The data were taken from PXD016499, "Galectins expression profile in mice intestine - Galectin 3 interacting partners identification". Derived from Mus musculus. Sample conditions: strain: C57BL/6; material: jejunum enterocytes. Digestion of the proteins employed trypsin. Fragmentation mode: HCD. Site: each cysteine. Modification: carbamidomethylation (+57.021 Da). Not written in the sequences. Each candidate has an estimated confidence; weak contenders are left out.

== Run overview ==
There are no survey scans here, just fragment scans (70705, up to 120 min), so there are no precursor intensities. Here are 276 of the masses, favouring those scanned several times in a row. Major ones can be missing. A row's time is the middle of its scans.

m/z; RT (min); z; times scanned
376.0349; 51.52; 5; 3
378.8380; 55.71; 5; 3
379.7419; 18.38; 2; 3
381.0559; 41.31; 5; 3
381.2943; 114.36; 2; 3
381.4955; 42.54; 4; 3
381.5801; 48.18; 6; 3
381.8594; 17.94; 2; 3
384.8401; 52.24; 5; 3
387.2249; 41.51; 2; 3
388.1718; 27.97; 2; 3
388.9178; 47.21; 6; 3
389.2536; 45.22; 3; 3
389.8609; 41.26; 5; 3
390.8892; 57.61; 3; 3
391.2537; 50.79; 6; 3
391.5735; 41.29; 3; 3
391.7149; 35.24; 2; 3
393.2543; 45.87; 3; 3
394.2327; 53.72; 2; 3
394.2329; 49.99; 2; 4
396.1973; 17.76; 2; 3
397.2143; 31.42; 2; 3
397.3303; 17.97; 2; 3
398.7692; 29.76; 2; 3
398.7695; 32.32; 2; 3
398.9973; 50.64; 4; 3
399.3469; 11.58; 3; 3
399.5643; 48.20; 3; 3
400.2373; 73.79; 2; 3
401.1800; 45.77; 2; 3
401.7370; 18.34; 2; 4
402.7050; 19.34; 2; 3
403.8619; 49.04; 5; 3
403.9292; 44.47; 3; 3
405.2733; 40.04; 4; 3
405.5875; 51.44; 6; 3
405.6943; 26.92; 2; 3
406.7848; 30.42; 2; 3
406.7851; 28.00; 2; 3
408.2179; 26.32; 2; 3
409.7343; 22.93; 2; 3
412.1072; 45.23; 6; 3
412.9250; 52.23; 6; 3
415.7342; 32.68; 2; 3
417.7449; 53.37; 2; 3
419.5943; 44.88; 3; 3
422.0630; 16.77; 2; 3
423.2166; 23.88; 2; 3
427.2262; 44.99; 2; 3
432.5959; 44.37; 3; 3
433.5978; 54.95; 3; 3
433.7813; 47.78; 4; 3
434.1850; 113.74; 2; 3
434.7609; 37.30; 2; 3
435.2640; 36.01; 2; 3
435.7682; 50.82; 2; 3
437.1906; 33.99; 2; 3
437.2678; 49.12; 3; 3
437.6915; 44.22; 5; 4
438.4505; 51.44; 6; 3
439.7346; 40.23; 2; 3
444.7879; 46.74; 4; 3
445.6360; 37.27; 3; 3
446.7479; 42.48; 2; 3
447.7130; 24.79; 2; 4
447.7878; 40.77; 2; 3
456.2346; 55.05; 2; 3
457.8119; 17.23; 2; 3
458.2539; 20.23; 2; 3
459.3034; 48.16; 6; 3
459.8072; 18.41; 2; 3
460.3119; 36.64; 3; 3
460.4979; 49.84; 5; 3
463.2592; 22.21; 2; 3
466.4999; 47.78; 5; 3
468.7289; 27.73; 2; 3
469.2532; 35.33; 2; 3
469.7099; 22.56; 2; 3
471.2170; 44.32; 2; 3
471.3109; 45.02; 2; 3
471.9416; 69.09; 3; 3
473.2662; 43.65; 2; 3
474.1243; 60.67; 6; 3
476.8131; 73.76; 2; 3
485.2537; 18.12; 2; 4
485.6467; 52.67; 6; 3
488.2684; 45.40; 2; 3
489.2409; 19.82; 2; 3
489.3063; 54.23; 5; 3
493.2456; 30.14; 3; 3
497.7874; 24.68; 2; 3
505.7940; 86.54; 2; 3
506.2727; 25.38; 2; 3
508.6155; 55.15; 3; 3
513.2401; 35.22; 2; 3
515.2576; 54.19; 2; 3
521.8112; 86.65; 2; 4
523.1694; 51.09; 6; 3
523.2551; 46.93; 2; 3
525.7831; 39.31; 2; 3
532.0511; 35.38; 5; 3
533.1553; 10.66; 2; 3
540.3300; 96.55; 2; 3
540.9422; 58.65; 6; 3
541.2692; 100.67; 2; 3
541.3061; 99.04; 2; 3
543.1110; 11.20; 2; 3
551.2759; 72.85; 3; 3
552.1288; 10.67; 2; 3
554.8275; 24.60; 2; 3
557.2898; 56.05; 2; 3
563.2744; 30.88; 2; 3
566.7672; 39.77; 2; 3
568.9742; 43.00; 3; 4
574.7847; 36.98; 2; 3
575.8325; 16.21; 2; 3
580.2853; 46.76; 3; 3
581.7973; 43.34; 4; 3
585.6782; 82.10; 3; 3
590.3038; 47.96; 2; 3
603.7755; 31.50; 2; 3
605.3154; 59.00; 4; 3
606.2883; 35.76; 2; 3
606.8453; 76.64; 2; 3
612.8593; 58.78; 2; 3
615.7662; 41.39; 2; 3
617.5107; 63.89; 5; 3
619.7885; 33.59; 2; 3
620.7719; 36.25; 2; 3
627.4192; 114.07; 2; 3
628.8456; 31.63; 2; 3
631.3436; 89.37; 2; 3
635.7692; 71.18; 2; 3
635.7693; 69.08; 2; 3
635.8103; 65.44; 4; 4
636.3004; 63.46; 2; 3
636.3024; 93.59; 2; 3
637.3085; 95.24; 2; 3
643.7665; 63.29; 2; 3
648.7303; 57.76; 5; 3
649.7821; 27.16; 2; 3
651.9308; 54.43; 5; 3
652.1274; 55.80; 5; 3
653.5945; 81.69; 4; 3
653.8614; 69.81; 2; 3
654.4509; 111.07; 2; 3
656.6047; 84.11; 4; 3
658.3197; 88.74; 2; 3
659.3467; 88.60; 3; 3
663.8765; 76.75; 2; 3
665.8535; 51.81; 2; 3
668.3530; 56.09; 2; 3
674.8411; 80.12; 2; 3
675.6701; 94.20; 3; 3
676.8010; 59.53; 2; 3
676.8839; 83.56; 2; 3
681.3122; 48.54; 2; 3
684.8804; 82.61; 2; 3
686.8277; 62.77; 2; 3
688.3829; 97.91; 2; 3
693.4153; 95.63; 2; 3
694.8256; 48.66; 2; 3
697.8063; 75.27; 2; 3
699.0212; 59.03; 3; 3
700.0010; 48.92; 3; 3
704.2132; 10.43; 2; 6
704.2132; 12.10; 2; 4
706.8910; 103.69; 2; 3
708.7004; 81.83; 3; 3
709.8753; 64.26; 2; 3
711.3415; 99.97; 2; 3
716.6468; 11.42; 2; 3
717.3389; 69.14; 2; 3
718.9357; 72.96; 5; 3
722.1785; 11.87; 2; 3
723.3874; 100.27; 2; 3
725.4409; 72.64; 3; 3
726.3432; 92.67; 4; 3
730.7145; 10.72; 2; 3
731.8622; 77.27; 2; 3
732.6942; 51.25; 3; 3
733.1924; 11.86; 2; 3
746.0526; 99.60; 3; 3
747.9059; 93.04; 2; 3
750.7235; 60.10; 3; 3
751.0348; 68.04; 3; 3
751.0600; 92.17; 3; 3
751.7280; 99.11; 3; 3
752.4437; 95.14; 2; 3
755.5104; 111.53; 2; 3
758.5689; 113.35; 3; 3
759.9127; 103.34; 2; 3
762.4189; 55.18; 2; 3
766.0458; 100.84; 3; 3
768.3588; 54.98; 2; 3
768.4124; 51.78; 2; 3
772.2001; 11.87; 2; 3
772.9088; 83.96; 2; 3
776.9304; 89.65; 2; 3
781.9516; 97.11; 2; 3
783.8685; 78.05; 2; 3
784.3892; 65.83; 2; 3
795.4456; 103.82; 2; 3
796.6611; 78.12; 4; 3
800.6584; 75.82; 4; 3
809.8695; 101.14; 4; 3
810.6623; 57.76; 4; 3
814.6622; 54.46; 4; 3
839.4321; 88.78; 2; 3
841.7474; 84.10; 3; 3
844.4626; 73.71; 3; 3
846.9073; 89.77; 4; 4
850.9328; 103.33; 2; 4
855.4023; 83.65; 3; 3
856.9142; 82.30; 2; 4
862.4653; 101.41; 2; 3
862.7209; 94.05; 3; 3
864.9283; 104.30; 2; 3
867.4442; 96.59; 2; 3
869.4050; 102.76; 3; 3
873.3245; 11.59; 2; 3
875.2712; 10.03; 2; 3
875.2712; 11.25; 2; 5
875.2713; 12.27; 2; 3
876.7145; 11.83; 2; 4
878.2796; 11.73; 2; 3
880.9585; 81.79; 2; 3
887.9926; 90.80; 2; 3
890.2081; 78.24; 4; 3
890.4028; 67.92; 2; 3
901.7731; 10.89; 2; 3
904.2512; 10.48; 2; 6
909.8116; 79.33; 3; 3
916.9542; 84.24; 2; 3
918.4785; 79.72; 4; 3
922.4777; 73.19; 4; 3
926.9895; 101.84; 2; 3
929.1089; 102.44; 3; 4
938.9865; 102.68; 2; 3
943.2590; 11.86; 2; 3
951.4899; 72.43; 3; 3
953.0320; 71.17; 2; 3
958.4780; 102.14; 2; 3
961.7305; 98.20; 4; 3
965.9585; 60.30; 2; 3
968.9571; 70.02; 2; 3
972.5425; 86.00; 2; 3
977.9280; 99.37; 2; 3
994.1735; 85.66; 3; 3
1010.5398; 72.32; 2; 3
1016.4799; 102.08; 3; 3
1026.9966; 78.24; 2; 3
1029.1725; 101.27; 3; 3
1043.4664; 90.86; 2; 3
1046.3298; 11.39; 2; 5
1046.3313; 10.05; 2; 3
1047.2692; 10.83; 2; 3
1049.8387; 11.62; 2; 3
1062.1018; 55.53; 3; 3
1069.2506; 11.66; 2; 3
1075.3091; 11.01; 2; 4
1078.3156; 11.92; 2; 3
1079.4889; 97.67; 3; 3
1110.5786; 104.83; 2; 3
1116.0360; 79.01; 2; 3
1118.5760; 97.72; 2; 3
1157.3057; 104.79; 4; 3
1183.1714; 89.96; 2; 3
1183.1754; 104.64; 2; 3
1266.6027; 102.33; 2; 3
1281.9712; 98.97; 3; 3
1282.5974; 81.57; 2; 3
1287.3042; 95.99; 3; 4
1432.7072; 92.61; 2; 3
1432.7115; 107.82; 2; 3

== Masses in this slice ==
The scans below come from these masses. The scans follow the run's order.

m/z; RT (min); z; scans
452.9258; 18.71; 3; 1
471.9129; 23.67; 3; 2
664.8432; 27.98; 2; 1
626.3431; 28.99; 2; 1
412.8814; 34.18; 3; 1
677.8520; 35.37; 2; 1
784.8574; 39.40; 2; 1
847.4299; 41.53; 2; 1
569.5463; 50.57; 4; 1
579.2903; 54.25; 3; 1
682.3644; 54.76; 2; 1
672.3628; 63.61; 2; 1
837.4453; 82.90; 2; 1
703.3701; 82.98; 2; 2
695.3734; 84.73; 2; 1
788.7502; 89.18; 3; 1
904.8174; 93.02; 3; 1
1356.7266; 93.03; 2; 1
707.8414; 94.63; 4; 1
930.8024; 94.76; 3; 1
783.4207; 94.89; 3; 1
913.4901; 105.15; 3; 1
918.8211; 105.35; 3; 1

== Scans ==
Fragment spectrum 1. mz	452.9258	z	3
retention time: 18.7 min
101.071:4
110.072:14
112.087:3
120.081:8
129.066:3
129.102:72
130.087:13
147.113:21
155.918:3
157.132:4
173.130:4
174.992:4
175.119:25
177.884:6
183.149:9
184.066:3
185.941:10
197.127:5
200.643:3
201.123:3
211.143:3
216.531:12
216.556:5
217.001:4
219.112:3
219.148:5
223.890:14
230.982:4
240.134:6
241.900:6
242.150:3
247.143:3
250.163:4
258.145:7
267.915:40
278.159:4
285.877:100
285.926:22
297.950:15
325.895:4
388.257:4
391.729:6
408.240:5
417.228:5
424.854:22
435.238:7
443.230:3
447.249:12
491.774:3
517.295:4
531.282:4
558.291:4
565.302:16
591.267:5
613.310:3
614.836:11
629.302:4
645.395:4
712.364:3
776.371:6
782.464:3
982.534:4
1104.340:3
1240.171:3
What each peak is:
- y1, 147.113
- y3, 388.257
- y4, 517.295
- y5, 645.395
- y6, 782.464
- y6++, 391.729
- y8, 982.534
- y8++, 491.774
- y9++, 565.302
- y10++, 614.836
- b6, 712.364
- y1-H2O, 129.102
- y1-NH3, 130.087
- y2-NH3, 258.145
- b2-NH3, 211.143
- b5-NH3, 558.291
- parent-NH3+++, 447.249
- imm(Q), 101.071
- imm(H), 110.072
- imm(F), 120.081
Candidates, best first: {"KVFAEHKEIQK": "99%"}

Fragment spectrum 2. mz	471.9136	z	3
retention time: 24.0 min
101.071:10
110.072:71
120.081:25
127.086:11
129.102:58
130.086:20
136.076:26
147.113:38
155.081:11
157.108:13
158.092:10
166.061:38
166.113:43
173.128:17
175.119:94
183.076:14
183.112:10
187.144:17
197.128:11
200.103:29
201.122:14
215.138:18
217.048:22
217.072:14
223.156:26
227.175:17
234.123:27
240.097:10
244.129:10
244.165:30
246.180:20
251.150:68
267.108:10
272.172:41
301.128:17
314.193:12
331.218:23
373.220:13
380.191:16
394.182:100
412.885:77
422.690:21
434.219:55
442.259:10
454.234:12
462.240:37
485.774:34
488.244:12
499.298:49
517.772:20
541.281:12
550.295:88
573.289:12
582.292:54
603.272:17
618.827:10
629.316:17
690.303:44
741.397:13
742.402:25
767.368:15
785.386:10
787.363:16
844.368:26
What each peak is:
- y1, 175.119
- y2, 331.218
- y2++, 166.113
- y8++, 517.772
- y9++, 582.292
- y10+++, 434.219
- b2, 251.150
- b3, 380.191
- y1-H2O, 157.108
- y1-NH3, 158.092
- y2-NH3, 314.193
- y8-CH4SO++, 485.774
- y9-CH4SO++, 550.295
- y9-H2O++, 573.289
- a2, 223.156
- imm(Q), 101.071
- imm(H), 110.072
Candidates, best first: {"LHELTVM(ox)QDRR": "90%"}
Probable second peptide in the scan: VGPSDDTPR [z=2] - y2 272.172, y3 373.220, y4 488.244, y5 603.272, y6 690.303

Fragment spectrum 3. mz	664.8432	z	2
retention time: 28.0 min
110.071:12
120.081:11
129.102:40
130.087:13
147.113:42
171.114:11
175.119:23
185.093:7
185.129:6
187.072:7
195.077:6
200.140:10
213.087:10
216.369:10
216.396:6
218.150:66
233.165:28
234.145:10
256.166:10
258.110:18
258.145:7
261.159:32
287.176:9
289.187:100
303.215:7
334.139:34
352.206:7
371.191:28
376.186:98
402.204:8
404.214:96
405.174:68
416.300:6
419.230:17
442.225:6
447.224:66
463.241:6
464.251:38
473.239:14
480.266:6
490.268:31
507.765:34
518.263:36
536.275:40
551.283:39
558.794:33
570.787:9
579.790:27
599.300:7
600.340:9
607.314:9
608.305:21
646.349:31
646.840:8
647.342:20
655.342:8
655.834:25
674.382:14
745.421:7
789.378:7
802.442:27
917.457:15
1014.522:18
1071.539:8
What each peak is:
- y1, 175.119
- y2, 303.215
- y3, 416.300
- y5, 674.382
- y6, 745.421
- y7, 802.442
- y8, 917.457
- y9, 1014.522
- y9++, 507.765
- y10, 1071.539
- y10++, 536.275
- y11++, 579.790
- y12++, 608.305
- b2, 171.114
- b3, 258.145
- y11-H2O++, 570.787
- y12-H2O++, 599.300
- parent-H2O++, 655.834
- GAE internal, 258.110
Candidates, best first: {"LGSGPDGAEEIKR": "99%"}

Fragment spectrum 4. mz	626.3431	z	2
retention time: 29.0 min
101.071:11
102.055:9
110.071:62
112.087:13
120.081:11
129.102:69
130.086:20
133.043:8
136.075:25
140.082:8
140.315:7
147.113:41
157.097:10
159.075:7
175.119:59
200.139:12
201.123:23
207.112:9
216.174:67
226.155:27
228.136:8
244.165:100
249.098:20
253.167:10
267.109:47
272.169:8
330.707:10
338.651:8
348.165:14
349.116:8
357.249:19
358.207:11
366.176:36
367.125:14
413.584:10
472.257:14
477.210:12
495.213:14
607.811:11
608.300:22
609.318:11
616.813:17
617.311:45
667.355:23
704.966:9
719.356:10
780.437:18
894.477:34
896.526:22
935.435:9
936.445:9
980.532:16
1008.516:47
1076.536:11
What each peak is:
- y1, 147.113
- y2, 244.165
- y3, 358.207
- y4, 472.257
- b5, 667.355
- b6, 780.437
- b7, 894.477
- b8, 1008.516
- y1-H2O, 129.102
- y1-NH3, 130.086
- y2-H2O, 226.155
- a8, 980.532
- imm(Q), 101.071
- imm(E), 102.055
- imm(R-NH3), 112.087
Candidates, best first: {"(+26)-IRQNEINNPK": "35%"}

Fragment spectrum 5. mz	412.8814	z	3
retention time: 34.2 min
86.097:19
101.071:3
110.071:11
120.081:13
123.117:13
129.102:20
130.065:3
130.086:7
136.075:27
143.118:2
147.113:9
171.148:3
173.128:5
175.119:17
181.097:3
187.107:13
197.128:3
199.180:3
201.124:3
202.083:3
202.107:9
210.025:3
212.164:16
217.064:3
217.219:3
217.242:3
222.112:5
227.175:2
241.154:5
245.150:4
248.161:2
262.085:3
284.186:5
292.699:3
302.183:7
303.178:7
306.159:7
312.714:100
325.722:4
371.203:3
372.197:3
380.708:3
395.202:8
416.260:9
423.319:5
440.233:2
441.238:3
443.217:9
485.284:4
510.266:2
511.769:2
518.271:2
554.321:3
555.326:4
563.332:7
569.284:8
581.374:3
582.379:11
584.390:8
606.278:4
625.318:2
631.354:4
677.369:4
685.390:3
What each peak is:
- y1, 175.119
- y2, 306.159
- y3, 443.217
- y3++, 222.112
- y4, 606.278
- y7++, 511.769
- y8++, 569.284
- b3, 371.203
- b4, 518.271
- b5, 631.354
- a2, 187.107
- imm(L/I), 86.097
- imm(H), 110.071
- imm(F), 120.081
- imm(Y), 136.075
Candidates, best first: {"VDRFLYHMR": "99%"}

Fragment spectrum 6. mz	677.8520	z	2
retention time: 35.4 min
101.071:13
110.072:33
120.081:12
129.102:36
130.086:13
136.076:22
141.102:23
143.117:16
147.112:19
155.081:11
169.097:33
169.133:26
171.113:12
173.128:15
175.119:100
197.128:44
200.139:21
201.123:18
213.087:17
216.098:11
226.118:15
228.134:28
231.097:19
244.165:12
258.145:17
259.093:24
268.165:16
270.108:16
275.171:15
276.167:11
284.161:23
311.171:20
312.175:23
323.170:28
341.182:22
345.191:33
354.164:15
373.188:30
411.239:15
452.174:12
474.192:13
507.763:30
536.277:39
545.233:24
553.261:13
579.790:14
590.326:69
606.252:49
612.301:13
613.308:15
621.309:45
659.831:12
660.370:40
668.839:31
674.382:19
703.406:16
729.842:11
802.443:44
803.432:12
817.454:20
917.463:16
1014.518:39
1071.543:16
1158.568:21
What each peak is:
- y1, 175.119
- y5, 674.382
- y7, 802.443
- y8, 917.463
- y9, 1014.518
- y9++, 507.763
- y10, 1071.543
- y10++, 536.277
- y11, 1158.568
- y11++, 579.790
- b2, 197.128
- b3, 284.161
- b4, 341.182
- b6, 553.261
- b4-H2O, 323.170
- a2, 169.133
- GPD internal, 270.108
Candidates, best first: {"(+26)-LGSGPDGAEEIKR": "30%"}

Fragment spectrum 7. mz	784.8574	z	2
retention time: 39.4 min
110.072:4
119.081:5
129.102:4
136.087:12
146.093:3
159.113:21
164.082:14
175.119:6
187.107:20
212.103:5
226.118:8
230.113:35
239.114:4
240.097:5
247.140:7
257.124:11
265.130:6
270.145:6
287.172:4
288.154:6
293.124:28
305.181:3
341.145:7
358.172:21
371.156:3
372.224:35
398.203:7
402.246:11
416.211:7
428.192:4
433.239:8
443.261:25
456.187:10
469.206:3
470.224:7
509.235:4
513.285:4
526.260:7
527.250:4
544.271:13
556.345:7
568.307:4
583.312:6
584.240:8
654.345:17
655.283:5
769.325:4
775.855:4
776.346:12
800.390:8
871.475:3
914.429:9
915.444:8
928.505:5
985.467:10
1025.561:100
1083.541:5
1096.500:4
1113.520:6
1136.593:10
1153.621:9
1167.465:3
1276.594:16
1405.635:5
What each peak is:
- y1, 175.119
- y3, 402.246
- y7, 800.390
- y8, 914.429
- y9, 985.467
- y10, 1113.520
- y11, 1276.594
- y12, 1405.635
- b1, 164.082
- b2, 293.124
- b3, 456.187
- b4, 584.240
- b5, 655.283
- b6, 769.325
- b10, 1167.465
- y10-NH3, 1096.500
- a1, 136.087
- a2, 265.130
- a3, 428.192
- parent-H2O++, 775.855
- parent-NH3++, 776.346
- imm(H), 110.072
Candidates, best first: {"(+26)-HEYQANGPEDLNR": "80%"}

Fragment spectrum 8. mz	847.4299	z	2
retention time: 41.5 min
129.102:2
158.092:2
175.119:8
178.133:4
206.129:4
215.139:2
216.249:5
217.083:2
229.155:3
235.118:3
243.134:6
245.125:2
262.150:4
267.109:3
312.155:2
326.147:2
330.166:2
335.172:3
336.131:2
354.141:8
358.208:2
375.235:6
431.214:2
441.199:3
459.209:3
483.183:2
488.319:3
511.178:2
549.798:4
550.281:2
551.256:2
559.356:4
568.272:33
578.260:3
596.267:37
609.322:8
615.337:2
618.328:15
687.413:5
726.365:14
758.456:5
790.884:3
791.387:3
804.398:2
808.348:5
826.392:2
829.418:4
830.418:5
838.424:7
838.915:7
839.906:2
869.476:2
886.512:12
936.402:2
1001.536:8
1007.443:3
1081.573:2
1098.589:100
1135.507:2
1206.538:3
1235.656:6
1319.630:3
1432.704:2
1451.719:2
What each peak is:
- y1, 175.119
- y2, 262.150
- y3, 375.235
- y4, 488.319
- y5, 559.356
- y6, 687.413
- y7, 758.456
- y8, 886.512
- y9, 1001.536
- y10, 1098.589
- y10++, 549.798
- y11, 1235.656
- y11++, 618.328
- y13, 1451.719
- y13++, 726.365
- y14++, 790.884
- b2, 243.134
- b3, 330.166
- b4, 459.209
- b5, 596.267
- b7, 808.348
- b8, 936.402
- b9, 1007.443
- b10, 1135.507
- b11, 1206.538
- b12, 1319.630
- b13, 1432.704
- y1-NH3, 158.092
- y2-NH3, 245.125
- y3-NH3, 358.208
- y8-NH3, 869.476
- y10-NH3, 1081.573
- y11-H2O++, 609.322
- b3-H2O, 312.155
- b4-H2O, 441.199
- b5-H2O, 578.260
- a2, 215.139
- a4, 431.214
- a5, 568.272
- parent-H2O++, 838.424
- parent-NH3++, 838.915
- ES internal, 217.083
- HP internal, 235.118
- EH internal, 267.109
- SEH-H2O internal, 336.131
- SEH internal, 354.141
- ESEH internal, 483.183
- y14++ isotope, 791.387
Candidates, best first: {"LESEHPDQAQAILSR": "99%"}

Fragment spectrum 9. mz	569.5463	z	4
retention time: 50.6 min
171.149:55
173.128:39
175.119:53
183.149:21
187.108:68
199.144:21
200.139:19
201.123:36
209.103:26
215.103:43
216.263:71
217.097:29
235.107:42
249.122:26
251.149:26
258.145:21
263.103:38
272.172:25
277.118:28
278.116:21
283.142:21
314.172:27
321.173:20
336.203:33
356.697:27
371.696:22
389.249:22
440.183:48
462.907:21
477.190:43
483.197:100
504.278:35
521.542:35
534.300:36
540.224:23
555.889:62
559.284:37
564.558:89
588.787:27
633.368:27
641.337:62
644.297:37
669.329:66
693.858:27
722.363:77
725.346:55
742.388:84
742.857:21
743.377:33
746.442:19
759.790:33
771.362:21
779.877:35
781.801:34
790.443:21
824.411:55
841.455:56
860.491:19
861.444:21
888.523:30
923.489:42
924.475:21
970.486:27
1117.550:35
What each peak is:
- y1, 175.119
- y3, 389.249
- y4, 504.278
- y5, 641.337
- y5++, 321.173
- y6, 742.388
- y6++, 371.696
- y7, 841.455
- y8, 970.486
- y9, 1117.550
- y9++, 559.284
- y11++, 669.329
- y12++, 742.857
- b2, 199.144
- b3, 336.203
- a2, 171.149
- YFE internal, 440.183
Candidates, best first: {"VVHAKGAGAFGYFEVTHDITR": "99%"}

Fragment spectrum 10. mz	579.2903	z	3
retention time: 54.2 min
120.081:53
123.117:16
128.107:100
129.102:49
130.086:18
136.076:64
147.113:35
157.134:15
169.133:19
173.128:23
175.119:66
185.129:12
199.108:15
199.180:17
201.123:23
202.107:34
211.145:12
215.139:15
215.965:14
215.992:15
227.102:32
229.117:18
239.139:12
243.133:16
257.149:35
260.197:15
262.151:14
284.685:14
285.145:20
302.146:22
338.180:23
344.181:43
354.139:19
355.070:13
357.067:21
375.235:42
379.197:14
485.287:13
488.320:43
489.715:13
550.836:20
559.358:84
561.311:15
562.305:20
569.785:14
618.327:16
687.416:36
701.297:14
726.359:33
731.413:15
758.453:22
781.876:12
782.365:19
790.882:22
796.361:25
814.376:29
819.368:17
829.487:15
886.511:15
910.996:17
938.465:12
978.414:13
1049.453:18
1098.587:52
Compared with scan 8, this peptide measures about 42.00 Da heavier. Shared peaks include that scan's y5, y6, y7, y8, y10, y11++, y13++ and y14++. Moved by the same mass: scan 8's b2 to 285.145, b8 to 978.414, b9 to 1049.453.
What each peak is:
- y1, 175.119
- y2, 262.151
- y3, 375.235
- y4, 488.320
- y5, 559.358
- y6, 687.416
- y7, 758.453
- y8, 886.511
- y10, 1098.587
- y11++, 618.327
- y13++, 726.359
- y14++, 790.882
- b2, 285.145
- b8, 978.414
- b8++, 489.715
- b9, 1049.453
- y14-H2O++, 781.876
- y14-NH3++, 782.365
- a1, 128.107
- a2, 257.149
- a3, 344.181
- AI-CO internal, 157.134
- LS-CO internal, 173.128
- AI internal, 185.129
- LS internal, 201.123
- SEH internal, 354.139
Candidates, best first: {"(ac)-LESEHPDQAQAILSR": "85%"}

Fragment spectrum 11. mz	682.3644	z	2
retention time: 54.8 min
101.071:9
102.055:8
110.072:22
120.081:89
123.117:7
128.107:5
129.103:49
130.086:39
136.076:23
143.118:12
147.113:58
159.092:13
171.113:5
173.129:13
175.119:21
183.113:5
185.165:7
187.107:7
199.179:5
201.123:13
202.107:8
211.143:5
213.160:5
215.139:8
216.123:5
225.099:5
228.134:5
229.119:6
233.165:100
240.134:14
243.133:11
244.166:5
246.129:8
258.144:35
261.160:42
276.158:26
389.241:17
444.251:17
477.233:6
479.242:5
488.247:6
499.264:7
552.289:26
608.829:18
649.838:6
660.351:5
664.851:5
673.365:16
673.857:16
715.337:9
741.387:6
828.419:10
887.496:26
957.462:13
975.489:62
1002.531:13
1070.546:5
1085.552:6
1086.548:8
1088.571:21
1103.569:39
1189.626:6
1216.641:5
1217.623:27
What each peak is:
- y1, 147.113
- y2, 276.158
- y3, 389.241
- y7, 887.496
- y7++, 444.251
- y8, 1002.531
- y9, 1103.569
- y9++, 552.289
- y10, 1216.641
- y10++, 608.829
- b2, 261.160
- b4, 477.233
- b8, 975.489
- b8++, 488.247
- b9, 1088.571
- b10, 1217.623
- y1-H2O, 129.103
- y1-NH3, 130.086
- y2-H2O, 258.144
- y9-H2O, 1085.552
- y9-NH3, 1086.548
- b8-H2O++, 479.242
- a2, 233.165
- a10, 1189.626
- parent-H2O++, 673.365
- parent-NH3++, 673.857
- DL-CO internal, 201.123
- LT internal, 215.139
- DL internal, 229.119
- IE internal, 243.133
- DLRN internal, 499.264
- imm(E), 102.055
- imm(F), 120.081
Candidates, best first: {"FLTDLRNDIEK": "99%"}

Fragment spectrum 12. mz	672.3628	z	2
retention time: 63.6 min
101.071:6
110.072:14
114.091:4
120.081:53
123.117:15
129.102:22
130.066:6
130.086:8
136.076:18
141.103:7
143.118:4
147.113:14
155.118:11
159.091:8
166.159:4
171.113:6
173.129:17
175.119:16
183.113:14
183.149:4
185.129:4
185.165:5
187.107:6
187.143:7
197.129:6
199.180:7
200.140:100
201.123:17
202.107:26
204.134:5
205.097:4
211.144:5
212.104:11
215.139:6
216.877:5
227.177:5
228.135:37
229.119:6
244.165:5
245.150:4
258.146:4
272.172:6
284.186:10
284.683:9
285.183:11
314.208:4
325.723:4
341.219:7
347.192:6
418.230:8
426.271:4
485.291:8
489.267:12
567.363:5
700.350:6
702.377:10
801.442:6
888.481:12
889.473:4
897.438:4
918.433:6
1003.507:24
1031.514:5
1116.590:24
What each peak is:
- y1, 147.113
- y3, 347.192
- y4, 418.230
- y5, 489.267
- y7, 702.377
- y8, 801.442
- y9, 888.481
- y10, 1003.507
- y11, 1116.590
- b2, 228.135
- b3, 341.219
- y1-H2O, 129.102
- y1-NH3, 130.086
- y2-H2O, 258.146
- a2, 200.140
Candidates, best first: {"NILDSVNVAAAEK": "99%"}

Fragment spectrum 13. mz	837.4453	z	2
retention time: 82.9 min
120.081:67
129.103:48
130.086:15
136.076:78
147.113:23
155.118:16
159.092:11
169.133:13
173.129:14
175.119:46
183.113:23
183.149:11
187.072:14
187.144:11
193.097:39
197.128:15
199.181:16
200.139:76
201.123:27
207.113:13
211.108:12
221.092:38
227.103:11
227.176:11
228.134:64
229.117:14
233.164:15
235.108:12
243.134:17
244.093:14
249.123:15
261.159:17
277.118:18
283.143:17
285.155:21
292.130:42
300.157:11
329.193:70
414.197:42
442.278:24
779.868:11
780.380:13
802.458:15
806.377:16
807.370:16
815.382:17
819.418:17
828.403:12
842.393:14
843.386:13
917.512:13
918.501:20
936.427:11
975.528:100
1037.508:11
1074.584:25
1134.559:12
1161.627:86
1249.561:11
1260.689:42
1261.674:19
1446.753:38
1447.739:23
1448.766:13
What each peak is:
- y1, 175.119
- y3, 329.193
- y4, 442.278
- y8, 918.501
- y9, 975.528
- y10, 1074.584
- y11, 1161.627
- y12, 1260.689
- y14, 1446.753
- b2, 228.134
- b3, 285.155
- b4, 414.197
- b2-NH3, 211.108
- a2, 200.139
- GE internal, 187.072
- IL-CO internal, 199.181
- EV-CO internal, 201.123
- SF-CO internal, 207.113
- IL internal, 227.176
- EV internal, 229.117
- SF internal, 235.108
- EI internal, 243.134
- FE-CO internal, 249.123
- FE internal, 277.118
- GSF internal, 292.130
- LGE internal, 300.157
- imm(F), 120.081
Candidates, best first: {"NLGEVSVGSFEILPGR": "99%"}

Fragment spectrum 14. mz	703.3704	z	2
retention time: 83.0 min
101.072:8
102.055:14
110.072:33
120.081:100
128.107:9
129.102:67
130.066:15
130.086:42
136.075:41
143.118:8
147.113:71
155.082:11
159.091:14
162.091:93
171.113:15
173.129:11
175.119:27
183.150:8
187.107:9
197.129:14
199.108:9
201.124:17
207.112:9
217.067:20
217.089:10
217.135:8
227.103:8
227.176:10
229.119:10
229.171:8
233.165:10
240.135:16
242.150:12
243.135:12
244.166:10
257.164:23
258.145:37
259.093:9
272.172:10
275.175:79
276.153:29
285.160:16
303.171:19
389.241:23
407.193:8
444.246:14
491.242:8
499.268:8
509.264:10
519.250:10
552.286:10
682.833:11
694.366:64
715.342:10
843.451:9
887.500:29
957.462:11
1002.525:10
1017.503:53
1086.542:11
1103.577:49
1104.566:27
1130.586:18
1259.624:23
Compared with scan 11, the neutral mass is about 42.01 Da heavier. The peaks in common include that scan's y1, y2, y3, y7, y7++, y8, y9 and y9++. Moved by the same mass: scan 11's b2 to 303.171, b4 to 519.250, b8 to 1017.503, b9 to 1130.586, b10 to 1259.624.
What each peak is:
- y1, 147.113
- y2, 276.153
- y3, 389.241
- y7, 887.500
- y7++, 444.246
- y8, 1002.525
- y9, 1103.577
- y9++, 552.286
- b2, 303.171
- b4, 519.250
- b8, 1017.503
- b9, 1130.586
- b10, 1259.624
- y1-H2O, 129.102
- y1-NH3, 130.086
- y2-H2O, 258.145
- y9-NH3, 1086.542
- b2-H2O, 285.160
- a1, 162.091
- a2, 275.175
- parent-H2O++, 694.366
- DL-CO internal, 201.124
- DL internal, 229.119
- IE internal, 243.135
- imm(E), 102.055
- imm(F), 120.081
Candidates, best first: {"(ac)-FLTDLRNDIEK": "55%"}

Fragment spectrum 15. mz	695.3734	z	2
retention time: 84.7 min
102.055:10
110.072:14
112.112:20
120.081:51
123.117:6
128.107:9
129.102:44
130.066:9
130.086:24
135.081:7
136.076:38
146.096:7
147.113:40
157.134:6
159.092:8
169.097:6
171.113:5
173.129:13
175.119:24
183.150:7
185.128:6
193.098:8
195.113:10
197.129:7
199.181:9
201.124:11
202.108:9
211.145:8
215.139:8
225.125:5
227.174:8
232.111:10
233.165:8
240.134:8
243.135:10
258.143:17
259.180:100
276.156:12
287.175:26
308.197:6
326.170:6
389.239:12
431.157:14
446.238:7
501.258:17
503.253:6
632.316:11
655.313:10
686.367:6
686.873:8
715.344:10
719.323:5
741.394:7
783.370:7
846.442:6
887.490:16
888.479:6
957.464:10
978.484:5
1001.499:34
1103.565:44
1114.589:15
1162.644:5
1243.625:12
Relative to scan 11, this peptide measures about 26.02 Da heavier. Recurring here: scan 11's y1, y2, y3, y7 and y9. Moved by the same mass, divided by the ion's charge: that scan's b2 to 287.175, b4 to 503.253, b8 to 1001.499, b8++ to 501.258, b9 to 1114.589.
What each peak is:
- y1, 147.113
- y2, 276.156
- y3, 389.239
- y7, 887.490
- y9, 1103.565
- b2, 287.175
- b4, 503.253
- b8, 1001.499
- b8++, 501.258
- b9, 1114.589
- b10, 1243.625
- y1-H2O, 129.102
- y1-NH3, 130.086
- y2-H2O, 258.143
- a1, 146.096
- a2, 259.180
- parent-H2O++, 686.367
- LT-H2O internal, 197.129
- LT internal, 215.139
- IE-H2O internal, 225.125
- IE internal, 243.135
- imm(E), 102.055
- imm(F), 120.081
- parent-H2O++ isotope, 686.873
Candidates, best first: {"(+26)-FLTDLRNDIEK": "75%"}

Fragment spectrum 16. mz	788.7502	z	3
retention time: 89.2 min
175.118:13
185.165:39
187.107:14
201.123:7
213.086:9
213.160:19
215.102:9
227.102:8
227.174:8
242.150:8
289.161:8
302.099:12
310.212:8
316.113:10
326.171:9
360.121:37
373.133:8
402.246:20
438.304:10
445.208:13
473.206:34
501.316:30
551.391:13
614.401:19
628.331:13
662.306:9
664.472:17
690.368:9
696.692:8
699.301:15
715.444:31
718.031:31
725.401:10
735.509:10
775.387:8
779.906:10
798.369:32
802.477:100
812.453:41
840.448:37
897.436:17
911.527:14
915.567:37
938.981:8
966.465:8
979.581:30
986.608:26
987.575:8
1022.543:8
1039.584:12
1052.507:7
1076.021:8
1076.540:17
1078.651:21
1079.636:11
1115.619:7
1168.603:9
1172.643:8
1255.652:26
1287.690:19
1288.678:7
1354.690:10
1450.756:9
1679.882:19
What each peak is:
- y7, 812.453
- y8, 911.527
- y9, 1039.584
- y10, 1168.603
- y11, 1255.652
- y11++, 628.331
- y15, 1679.882
- y15++, 840.448
- y19++, 1076.540
- y19+++, 718.031
- b2, 213.160
- b3, 310.212
- y9-NH3, 1022.543
- a2, 185.165
- PEV internal, 326.171
- PDM(ox) internal, 360.121
- PDM(ox)I internal, 473.206
- PDM(ox)IPE internal, 699.301
Candidates, best first: {"LVPDM(ox)IPEVVSEQVSSYLSKK": "90%"}
Probable second peptide in the scan: KPLVIIAEDVDGEALSTLVLNR [z=3] - y1 175.118, y2 289.161, y3 402.246, b4 438.304, y4 501.316, b5 551.391, y5 614.401, b6 664.472, y6 715.444, b7 735.509, y7 802.477, y8 915.567, b9 979.581, b10 1078.651, y12 1287.690

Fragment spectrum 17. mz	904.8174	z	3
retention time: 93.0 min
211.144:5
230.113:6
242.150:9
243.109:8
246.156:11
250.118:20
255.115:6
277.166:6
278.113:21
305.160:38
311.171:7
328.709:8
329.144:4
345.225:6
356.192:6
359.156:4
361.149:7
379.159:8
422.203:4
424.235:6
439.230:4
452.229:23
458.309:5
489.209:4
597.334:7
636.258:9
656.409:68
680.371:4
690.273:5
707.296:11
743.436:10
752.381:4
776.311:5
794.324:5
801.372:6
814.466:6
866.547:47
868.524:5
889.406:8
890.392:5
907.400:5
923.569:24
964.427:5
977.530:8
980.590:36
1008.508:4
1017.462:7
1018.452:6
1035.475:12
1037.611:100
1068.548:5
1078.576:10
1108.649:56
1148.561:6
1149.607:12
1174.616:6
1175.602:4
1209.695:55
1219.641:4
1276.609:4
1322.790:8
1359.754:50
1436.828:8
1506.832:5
What each peak is:
- y2, 246.156
- y3, 345.225
- y4, 458.309
- y6, 656.409
- y6++, 328.709
- y8, 866.547
- y9, 923.569
- y10, 980.590
- y11, 1037.611
- y12, 1108.649
- y13, 1209.695
- y14, 1322.790
- y15, 1436.828
- b2, 278.113
- b3, 379.159
- b5, 636.258
- b6, 707.296
- b7, 794.324
- b10, 1035.475
- b11, 1148.561
- b12, 1276.609
- b3-H2O, 361.149
- b4-H2O, 489.209
- b6-NH3, 690.273
- b8-H2O, 889.406
- b8-NH3, 890.392
- b10-H2O, 1017.462
- b10-NH3, 1018.452
- a2, 250.118
- PI internal, 211.144
- TQ internal, 230.113
- LQ internal, 242.150
- QN internal, 243.109
- QEA internal, 329.144
- LQN internal, 356.192
- TQE internal, 359.156
Candidates, best first: {"NYTQEASLGALQNLTAGGGPIPTLVAR": "99%"}

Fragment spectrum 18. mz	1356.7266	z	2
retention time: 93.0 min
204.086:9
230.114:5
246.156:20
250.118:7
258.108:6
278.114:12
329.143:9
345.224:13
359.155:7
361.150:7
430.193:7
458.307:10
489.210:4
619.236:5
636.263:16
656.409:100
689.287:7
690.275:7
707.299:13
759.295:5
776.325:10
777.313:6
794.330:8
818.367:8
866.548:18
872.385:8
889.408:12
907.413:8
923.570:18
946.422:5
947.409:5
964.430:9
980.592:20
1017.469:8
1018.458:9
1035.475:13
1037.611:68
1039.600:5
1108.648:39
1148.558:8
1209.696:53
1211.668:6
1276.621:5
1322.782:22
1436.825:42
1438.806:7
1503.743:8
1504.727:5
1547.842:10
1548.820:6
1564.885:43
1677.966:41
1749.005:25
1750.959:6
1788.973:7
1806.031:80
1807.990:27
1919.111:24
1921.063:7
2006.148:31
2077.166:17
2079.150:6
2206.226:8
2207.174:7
The same neutral mass as scan 17, in a different charge state and at about the same time. Shared peaks include scan 17's y8, y9, y10, y11, y12, y13, y14 and y15.
What each peak is:
- y2, 246.156
- y3, 345.224
- y4, 458.307
- y6, 656.409
- y8, 866.548
- y9, 923.570
- y10, 980.592
- y11, 1037.611
- y12, 1108.648
- y13, 1209.696
- y14, 1322.782
- y15, 1436.825
- y16, 1564.885
- y17, 1677.966
- y18, 1749.005
- y19, 1806.031
- y20, 1919.111
- y21, 2006.148
- y22, 2077.166
- y23, 2206.226
- b2, 278.114
- b5, 636.263
- b6, 707.299
- b7, 794.330
- b8, 907.413
- b9, 964.430
- b10, 1035.475
- b11, 1148.558
- b12, 1276.621
- b14, 1503.743
- y16-NH3, 1547.842
- b3-H2O, 361.150
- b4-H2O, 489.210
- b5-NH3, 619.236
- b6-H2O, 689.287
- b6-NH3, 690.275
- b7-H2O, 776.325
- b7-NH3, 777.313
- b8-H2O, 889.408
- b9-H2O, 946.422
- b9-NH3, 947.409
- b10-H2O, 1017.469
- b10-NH3, 1018.458
- a2, 250.118
- TQ internal, 230.114
- QE internal, 258.108
- QEA internal, 329.143
- TQE internal, 359.155
- TQEA internal, 430.193
Candidates, best first: {"NYTQEASLGALQNLTAGGGPIPTLVAR": "90%"}

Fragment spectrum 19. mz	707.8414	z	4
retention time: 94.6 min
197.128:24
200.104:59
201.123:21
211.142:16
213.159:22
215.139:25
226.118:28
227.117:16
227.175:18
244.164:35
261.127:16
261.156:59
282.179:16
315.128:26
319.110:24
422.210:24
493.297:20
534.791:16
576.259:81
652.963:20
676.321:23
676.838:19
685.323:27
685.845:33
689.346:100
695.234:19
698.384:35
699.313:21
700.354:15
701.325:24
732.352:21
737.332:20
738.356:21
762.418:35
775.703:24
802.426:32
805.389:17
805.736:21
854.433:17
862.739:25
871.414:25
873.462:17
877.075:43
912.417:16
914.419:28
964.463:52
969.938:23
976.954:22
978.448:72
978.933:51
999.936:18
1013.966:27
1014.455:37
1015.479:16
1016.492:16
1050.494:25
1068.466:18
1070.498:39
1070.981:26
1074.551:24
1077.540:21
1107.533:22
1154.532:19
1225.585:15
What each peak is:
- y2, 261.156
- y5, 576.259
- y6, 689.346
- y7, 802.426
- y8, 873.462
- y14++, 762.418
- y17++, 976.954
- y18++, 1050.494
- y19+++, 738.356
- y23+++, 877.075
- b2, 200.104
- b3, 315.128
- b17++, 978.448
- b18++, 1013.966
- b19++, 1070.498
- b16-H2O++, 912.417
- b17-NH3++, 969.938
- LPA internal, 282.179
Candidates, best first: {"AQDTAELFFEDVRLPANALLGEENK, carrying a calcium ion in place of two protons (+37.947 Da) at an undetermined site": "40%"}

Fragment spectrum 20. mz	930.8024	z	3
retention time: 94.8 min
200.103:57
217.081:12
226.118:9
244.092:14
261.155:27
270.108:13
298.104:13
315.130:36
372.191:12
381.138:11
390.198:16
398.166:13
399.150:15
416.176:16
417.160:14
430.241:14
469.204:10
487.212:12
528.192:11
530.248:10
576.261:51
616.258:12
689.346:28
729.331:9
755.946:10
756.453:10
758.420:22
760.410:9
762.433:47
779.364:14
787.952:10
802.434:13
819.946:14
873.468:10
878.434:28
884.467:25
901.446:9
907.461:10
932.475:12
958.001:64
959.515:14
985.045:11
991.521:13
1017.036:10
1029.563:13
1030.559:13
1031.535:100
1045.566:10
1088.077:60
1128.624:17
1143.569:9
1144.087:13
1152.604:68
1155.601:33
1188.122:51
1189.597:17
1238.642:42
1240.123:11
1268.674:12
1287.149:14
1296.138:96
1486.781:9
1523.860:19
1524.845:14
What each peak is:
- y2, 261.155
- y3, 390.198
- y5, 576.261
- y6, 689.346
- y7, 802.434
- y8, 873.468
- y11, 1155.601
- y12, 1268.674
- y14, 1523.860
- y14++, 762.433
- y15++, 819.946
- y16++, 884.467
- y17++, 958.001
- y18++, 1031.535
- y19++, 1088.077
- y20++, 1152.604
- y21++, 1188.122
- y22++, 1238.642
- b2, 200.103
- b3, 315.130
- b4, 416.176
- b5, 487.212
- b6, 616.258
- y3-H2O, 372.191
- y20-NH3++, 1144.087
- y23-H2O++, 1287.149
- b3-NH3, 298.104
- b4-H2O, 398.166
- b4-NH3, 399.150
- b5-H2O, 469.204
- DT internal, 217.081
- QD internal, 244.092
- DTAE internal, 417.160
Candidates, best first: {"AQDTAELFFEDVRLPANALLGEENK": "99%"}

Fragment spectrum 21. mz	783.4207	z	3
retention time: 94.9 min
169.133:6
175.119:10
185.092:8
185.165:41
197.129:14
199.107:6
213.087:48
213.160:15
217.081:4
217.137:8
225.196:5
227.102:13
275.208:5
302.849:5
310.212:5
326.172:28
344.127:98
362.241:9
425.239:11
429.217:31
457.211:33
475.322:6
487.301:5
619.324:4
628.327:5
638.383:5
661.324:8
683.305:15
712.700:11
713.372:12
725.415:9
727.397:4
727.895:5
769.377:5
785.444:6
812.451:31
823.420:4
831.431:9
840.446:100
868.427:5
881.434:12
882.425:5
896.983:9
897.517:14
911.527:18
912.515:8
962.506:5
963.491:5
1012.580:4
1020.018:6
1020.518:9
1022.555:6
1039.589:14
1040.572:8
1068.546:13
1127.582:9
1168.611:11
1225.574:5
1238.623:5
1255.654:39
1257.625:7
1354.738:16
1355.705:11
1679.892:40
Relative to scan 16, the neutral mass is about 15.99 Da lighter. The peaks in common include that scan's y7, y8, y9, y10, y11, y11++, y15 and y15++. Moved by the same mass, divided by the ion's charge: scan 16's y19++ to 1068.546, y19+++ to 712.700.
What each peak is:
- y2, 275.208
- y3, 362.241
- y4, 475.322
- y5, 638.383
- y6, 725.415
- y7, 812.451
- y8, 911.527
- y9, 1039.589
- y10, 1168.611
- y11, 1255.654
- y11++, 628.327
- y12, 1354.738
- y13++, 727.397
- y15, 1679.892
- y15++, 840.446
- y16++, 896.983
- y17++, 962.506
- y18++, 1020.018
- y19++, 1068.546
- y19+++, 712.700
- b2, 213.160
- b3, 310.212
- b4, 425.239
- y9-NH3, 1022.555
- y11-NH3, 1238.623
- y11-H2O++, 619.324
- y15-H2O++, 831.431
- a2, 185.165
- VP-CO internal, 169.133
- PD-CO internal, 185.092
- VP internal, 197.129
- PE-CO internal, 199.107
- PD internal, 213.087
- SE internal, 217.081
- PE internal, 227.102
- PEV internal, 326.172
- PDM internal, 344.127
- PDMI internal, 457.211
- PDMIPE internal, 683.305
- y13++ isotope, 727.895
- y18++ isotope, 1020.518
Candidates, best first: {"LVPDMIPEVVSEQVSSYLSKK": "99%"}

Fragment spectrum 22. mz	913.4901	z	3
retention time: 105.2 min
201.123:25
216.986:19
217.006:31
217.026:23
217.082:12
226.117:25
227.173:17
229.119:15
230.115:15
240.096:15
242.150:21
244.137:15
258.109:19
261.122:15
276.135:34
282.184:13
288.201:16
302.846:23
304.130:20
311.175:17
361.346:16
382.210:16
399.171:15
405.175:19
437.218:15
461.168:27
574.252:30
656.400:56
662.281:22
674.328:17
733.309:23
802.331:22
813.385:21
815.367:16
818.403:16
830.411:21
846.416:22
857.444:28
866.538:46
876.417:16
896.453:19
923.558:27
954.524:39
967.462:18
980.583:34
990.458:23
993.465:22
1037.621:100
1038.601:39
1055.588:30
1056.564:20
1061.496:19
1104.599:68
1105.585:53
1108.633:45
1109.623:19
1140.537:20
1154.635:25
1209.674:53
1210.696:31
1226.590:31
Compared with scan 18, this peptide measures about 26.01 Da heavier. Shared peaks include scan 18's y6, y8, y9, y10, y11, y12 and y13. Shifted by that mass: scan 18's b2 to 304.130, b5 to 662.281, b6 to 733.309, b9 to 990.458, b10 to 1061.496.
What each peak is:
- y6, 656.400
- y8, 866.538
- y9, 923.558
- y10, 980.583
- y11, 1037.621
- y12, 1108.633
- y13, 1209.674
- b2, 304.130
- b3, 405.175
- b5, 662.281
- b6, 733.309
- b9, 990.458
- b10, 1061.496
- b7-H2O, 802.331
- a2, 276.135
- LGA internal, 242.150
Candidates, best first: {"(+26)-NYTQEASLGALQNLTAGGGPIPTLVAR": "80%"}

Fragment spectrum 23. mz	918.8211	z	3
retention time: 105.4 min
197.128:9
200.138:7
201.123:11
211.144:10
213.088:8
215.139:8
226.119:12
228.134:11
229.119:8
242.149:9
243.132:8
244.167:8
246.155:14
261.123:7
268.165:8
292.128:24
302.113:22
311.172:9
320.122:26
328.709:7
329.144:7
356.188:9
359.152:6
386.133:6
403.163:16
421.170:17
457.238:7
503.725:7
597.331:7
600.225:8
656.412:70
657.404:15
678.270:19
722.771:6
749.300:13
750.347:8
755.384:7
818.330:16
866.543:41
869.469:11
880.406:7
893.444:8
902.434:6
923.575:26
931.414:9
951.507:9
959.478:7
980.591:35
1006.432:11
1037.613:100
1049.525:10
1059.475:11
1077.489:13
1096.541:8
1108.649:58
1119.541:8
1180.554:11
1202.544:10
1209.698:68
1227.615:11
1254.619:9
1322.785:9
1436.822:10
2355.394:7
Relative to scan 18, the neutral mass is about 42.00 Da heavier. The peaks in common include scan 18's y8, y9, y10, y11, y12, y13, y14 and y15. Moved by the same mass: scan 18's b2 to 320.122, b5 to 678.270, b6 to 749.300, b9 to 1006.432, b10 to 1077.489.
What each peak is:
- y2, 246.155
- y6, 656.412
- y6++, 328.709
- y8, 866.543
- y9, 923.575
- y10, 980.591
- y11, 1037.613
- y12, 1108.649
- y13, 1209.698
- y14, 1322.785
- y15, 1436.822
- b2, 320.122
- b3, 421.170
- b5, 678.270
- b6, 749.300
- b9, 1006.432
- b10, 1077.489
- b2-H2O, 302.113
- b3-H2O, 403.163
- b7-H2O, 818.330
- b8-H2O, 931.414
- b10-H2O, 1059.475
- a2, 292.128
- LT-H2O internal, 197.128
- NL-CO internal, 200.138
- SL internal, 201.123
- PI internal, 211.144
- LT internal, 215.139
- NL internal, 228.134
- LQ internal, 242.149
- GPI internal, 268.165
- QEA internal, 329.144
- QNLT internal, 457.238
Candidates, best first: {"(ac)-NYTQEASLGALQNLTAGGGPIPTLVAR": "85%"}

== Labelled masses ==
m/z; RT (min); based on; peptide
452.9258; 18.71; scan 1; KVFAEHKEIQK
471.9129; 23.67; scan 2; LHELTVM(ox)QDRR
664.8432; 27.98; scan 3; LGSGPDGAEEIKR
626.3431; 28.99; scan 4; (+26)-IRQNEINNPK (only a guess)
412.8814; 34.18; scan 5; VDRFLYHMR
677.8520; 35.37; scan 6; (+26)-LGSGPDGAEEIKR (only a guess)
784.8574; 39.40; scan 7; (+26)-HEYQANGPEDLNR (uncertain)
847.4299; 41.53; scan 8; LESEHPDQAQAILSR
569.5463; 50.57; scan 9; VVHAKGAGAFGYFEVTHDITR
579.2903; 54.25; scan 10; (ac)-LESEHPDQAQAILSR
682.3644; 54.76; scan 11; FLTDLRNDIEK
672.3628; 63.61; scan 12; NILDSVNVAAAEK
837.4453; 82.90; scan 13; NLGEVSVGSFEILPGR
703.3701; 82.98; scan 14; (ac)-FLTDLRNDIEK (uncertain)
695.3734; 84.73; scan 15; (+26)-FLTDLRNDIEK (uncertain)
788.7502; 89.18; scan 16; LVPDM(ox)IPEVVSEQVSSYLSKK
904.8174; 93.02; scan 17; NYTQEASLGALQNLTAGGGPIPTLVAR
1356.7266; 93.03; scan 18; NYTQEASLGALQNLTAGGGPIPTLVAR
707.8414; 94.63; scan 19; AQDTAELFFEDVRLPANALLGEENK plus a calcium ion in place of two protons (+37.947 Da), site not determined (only a guess)
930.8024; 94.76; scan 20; AQDTAELFFEDVRLPANALLGEENK
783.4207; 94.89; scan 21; LVPDMIPEVVSEQVSSYLSKK
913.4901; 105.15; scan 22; (+26)-NYTQEASLGALQNLTAGGGPIPTLVAR (uncertain)
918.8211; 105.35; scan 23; (ac)-NYTQEASLGALQNLTAGGGPIPTLVAR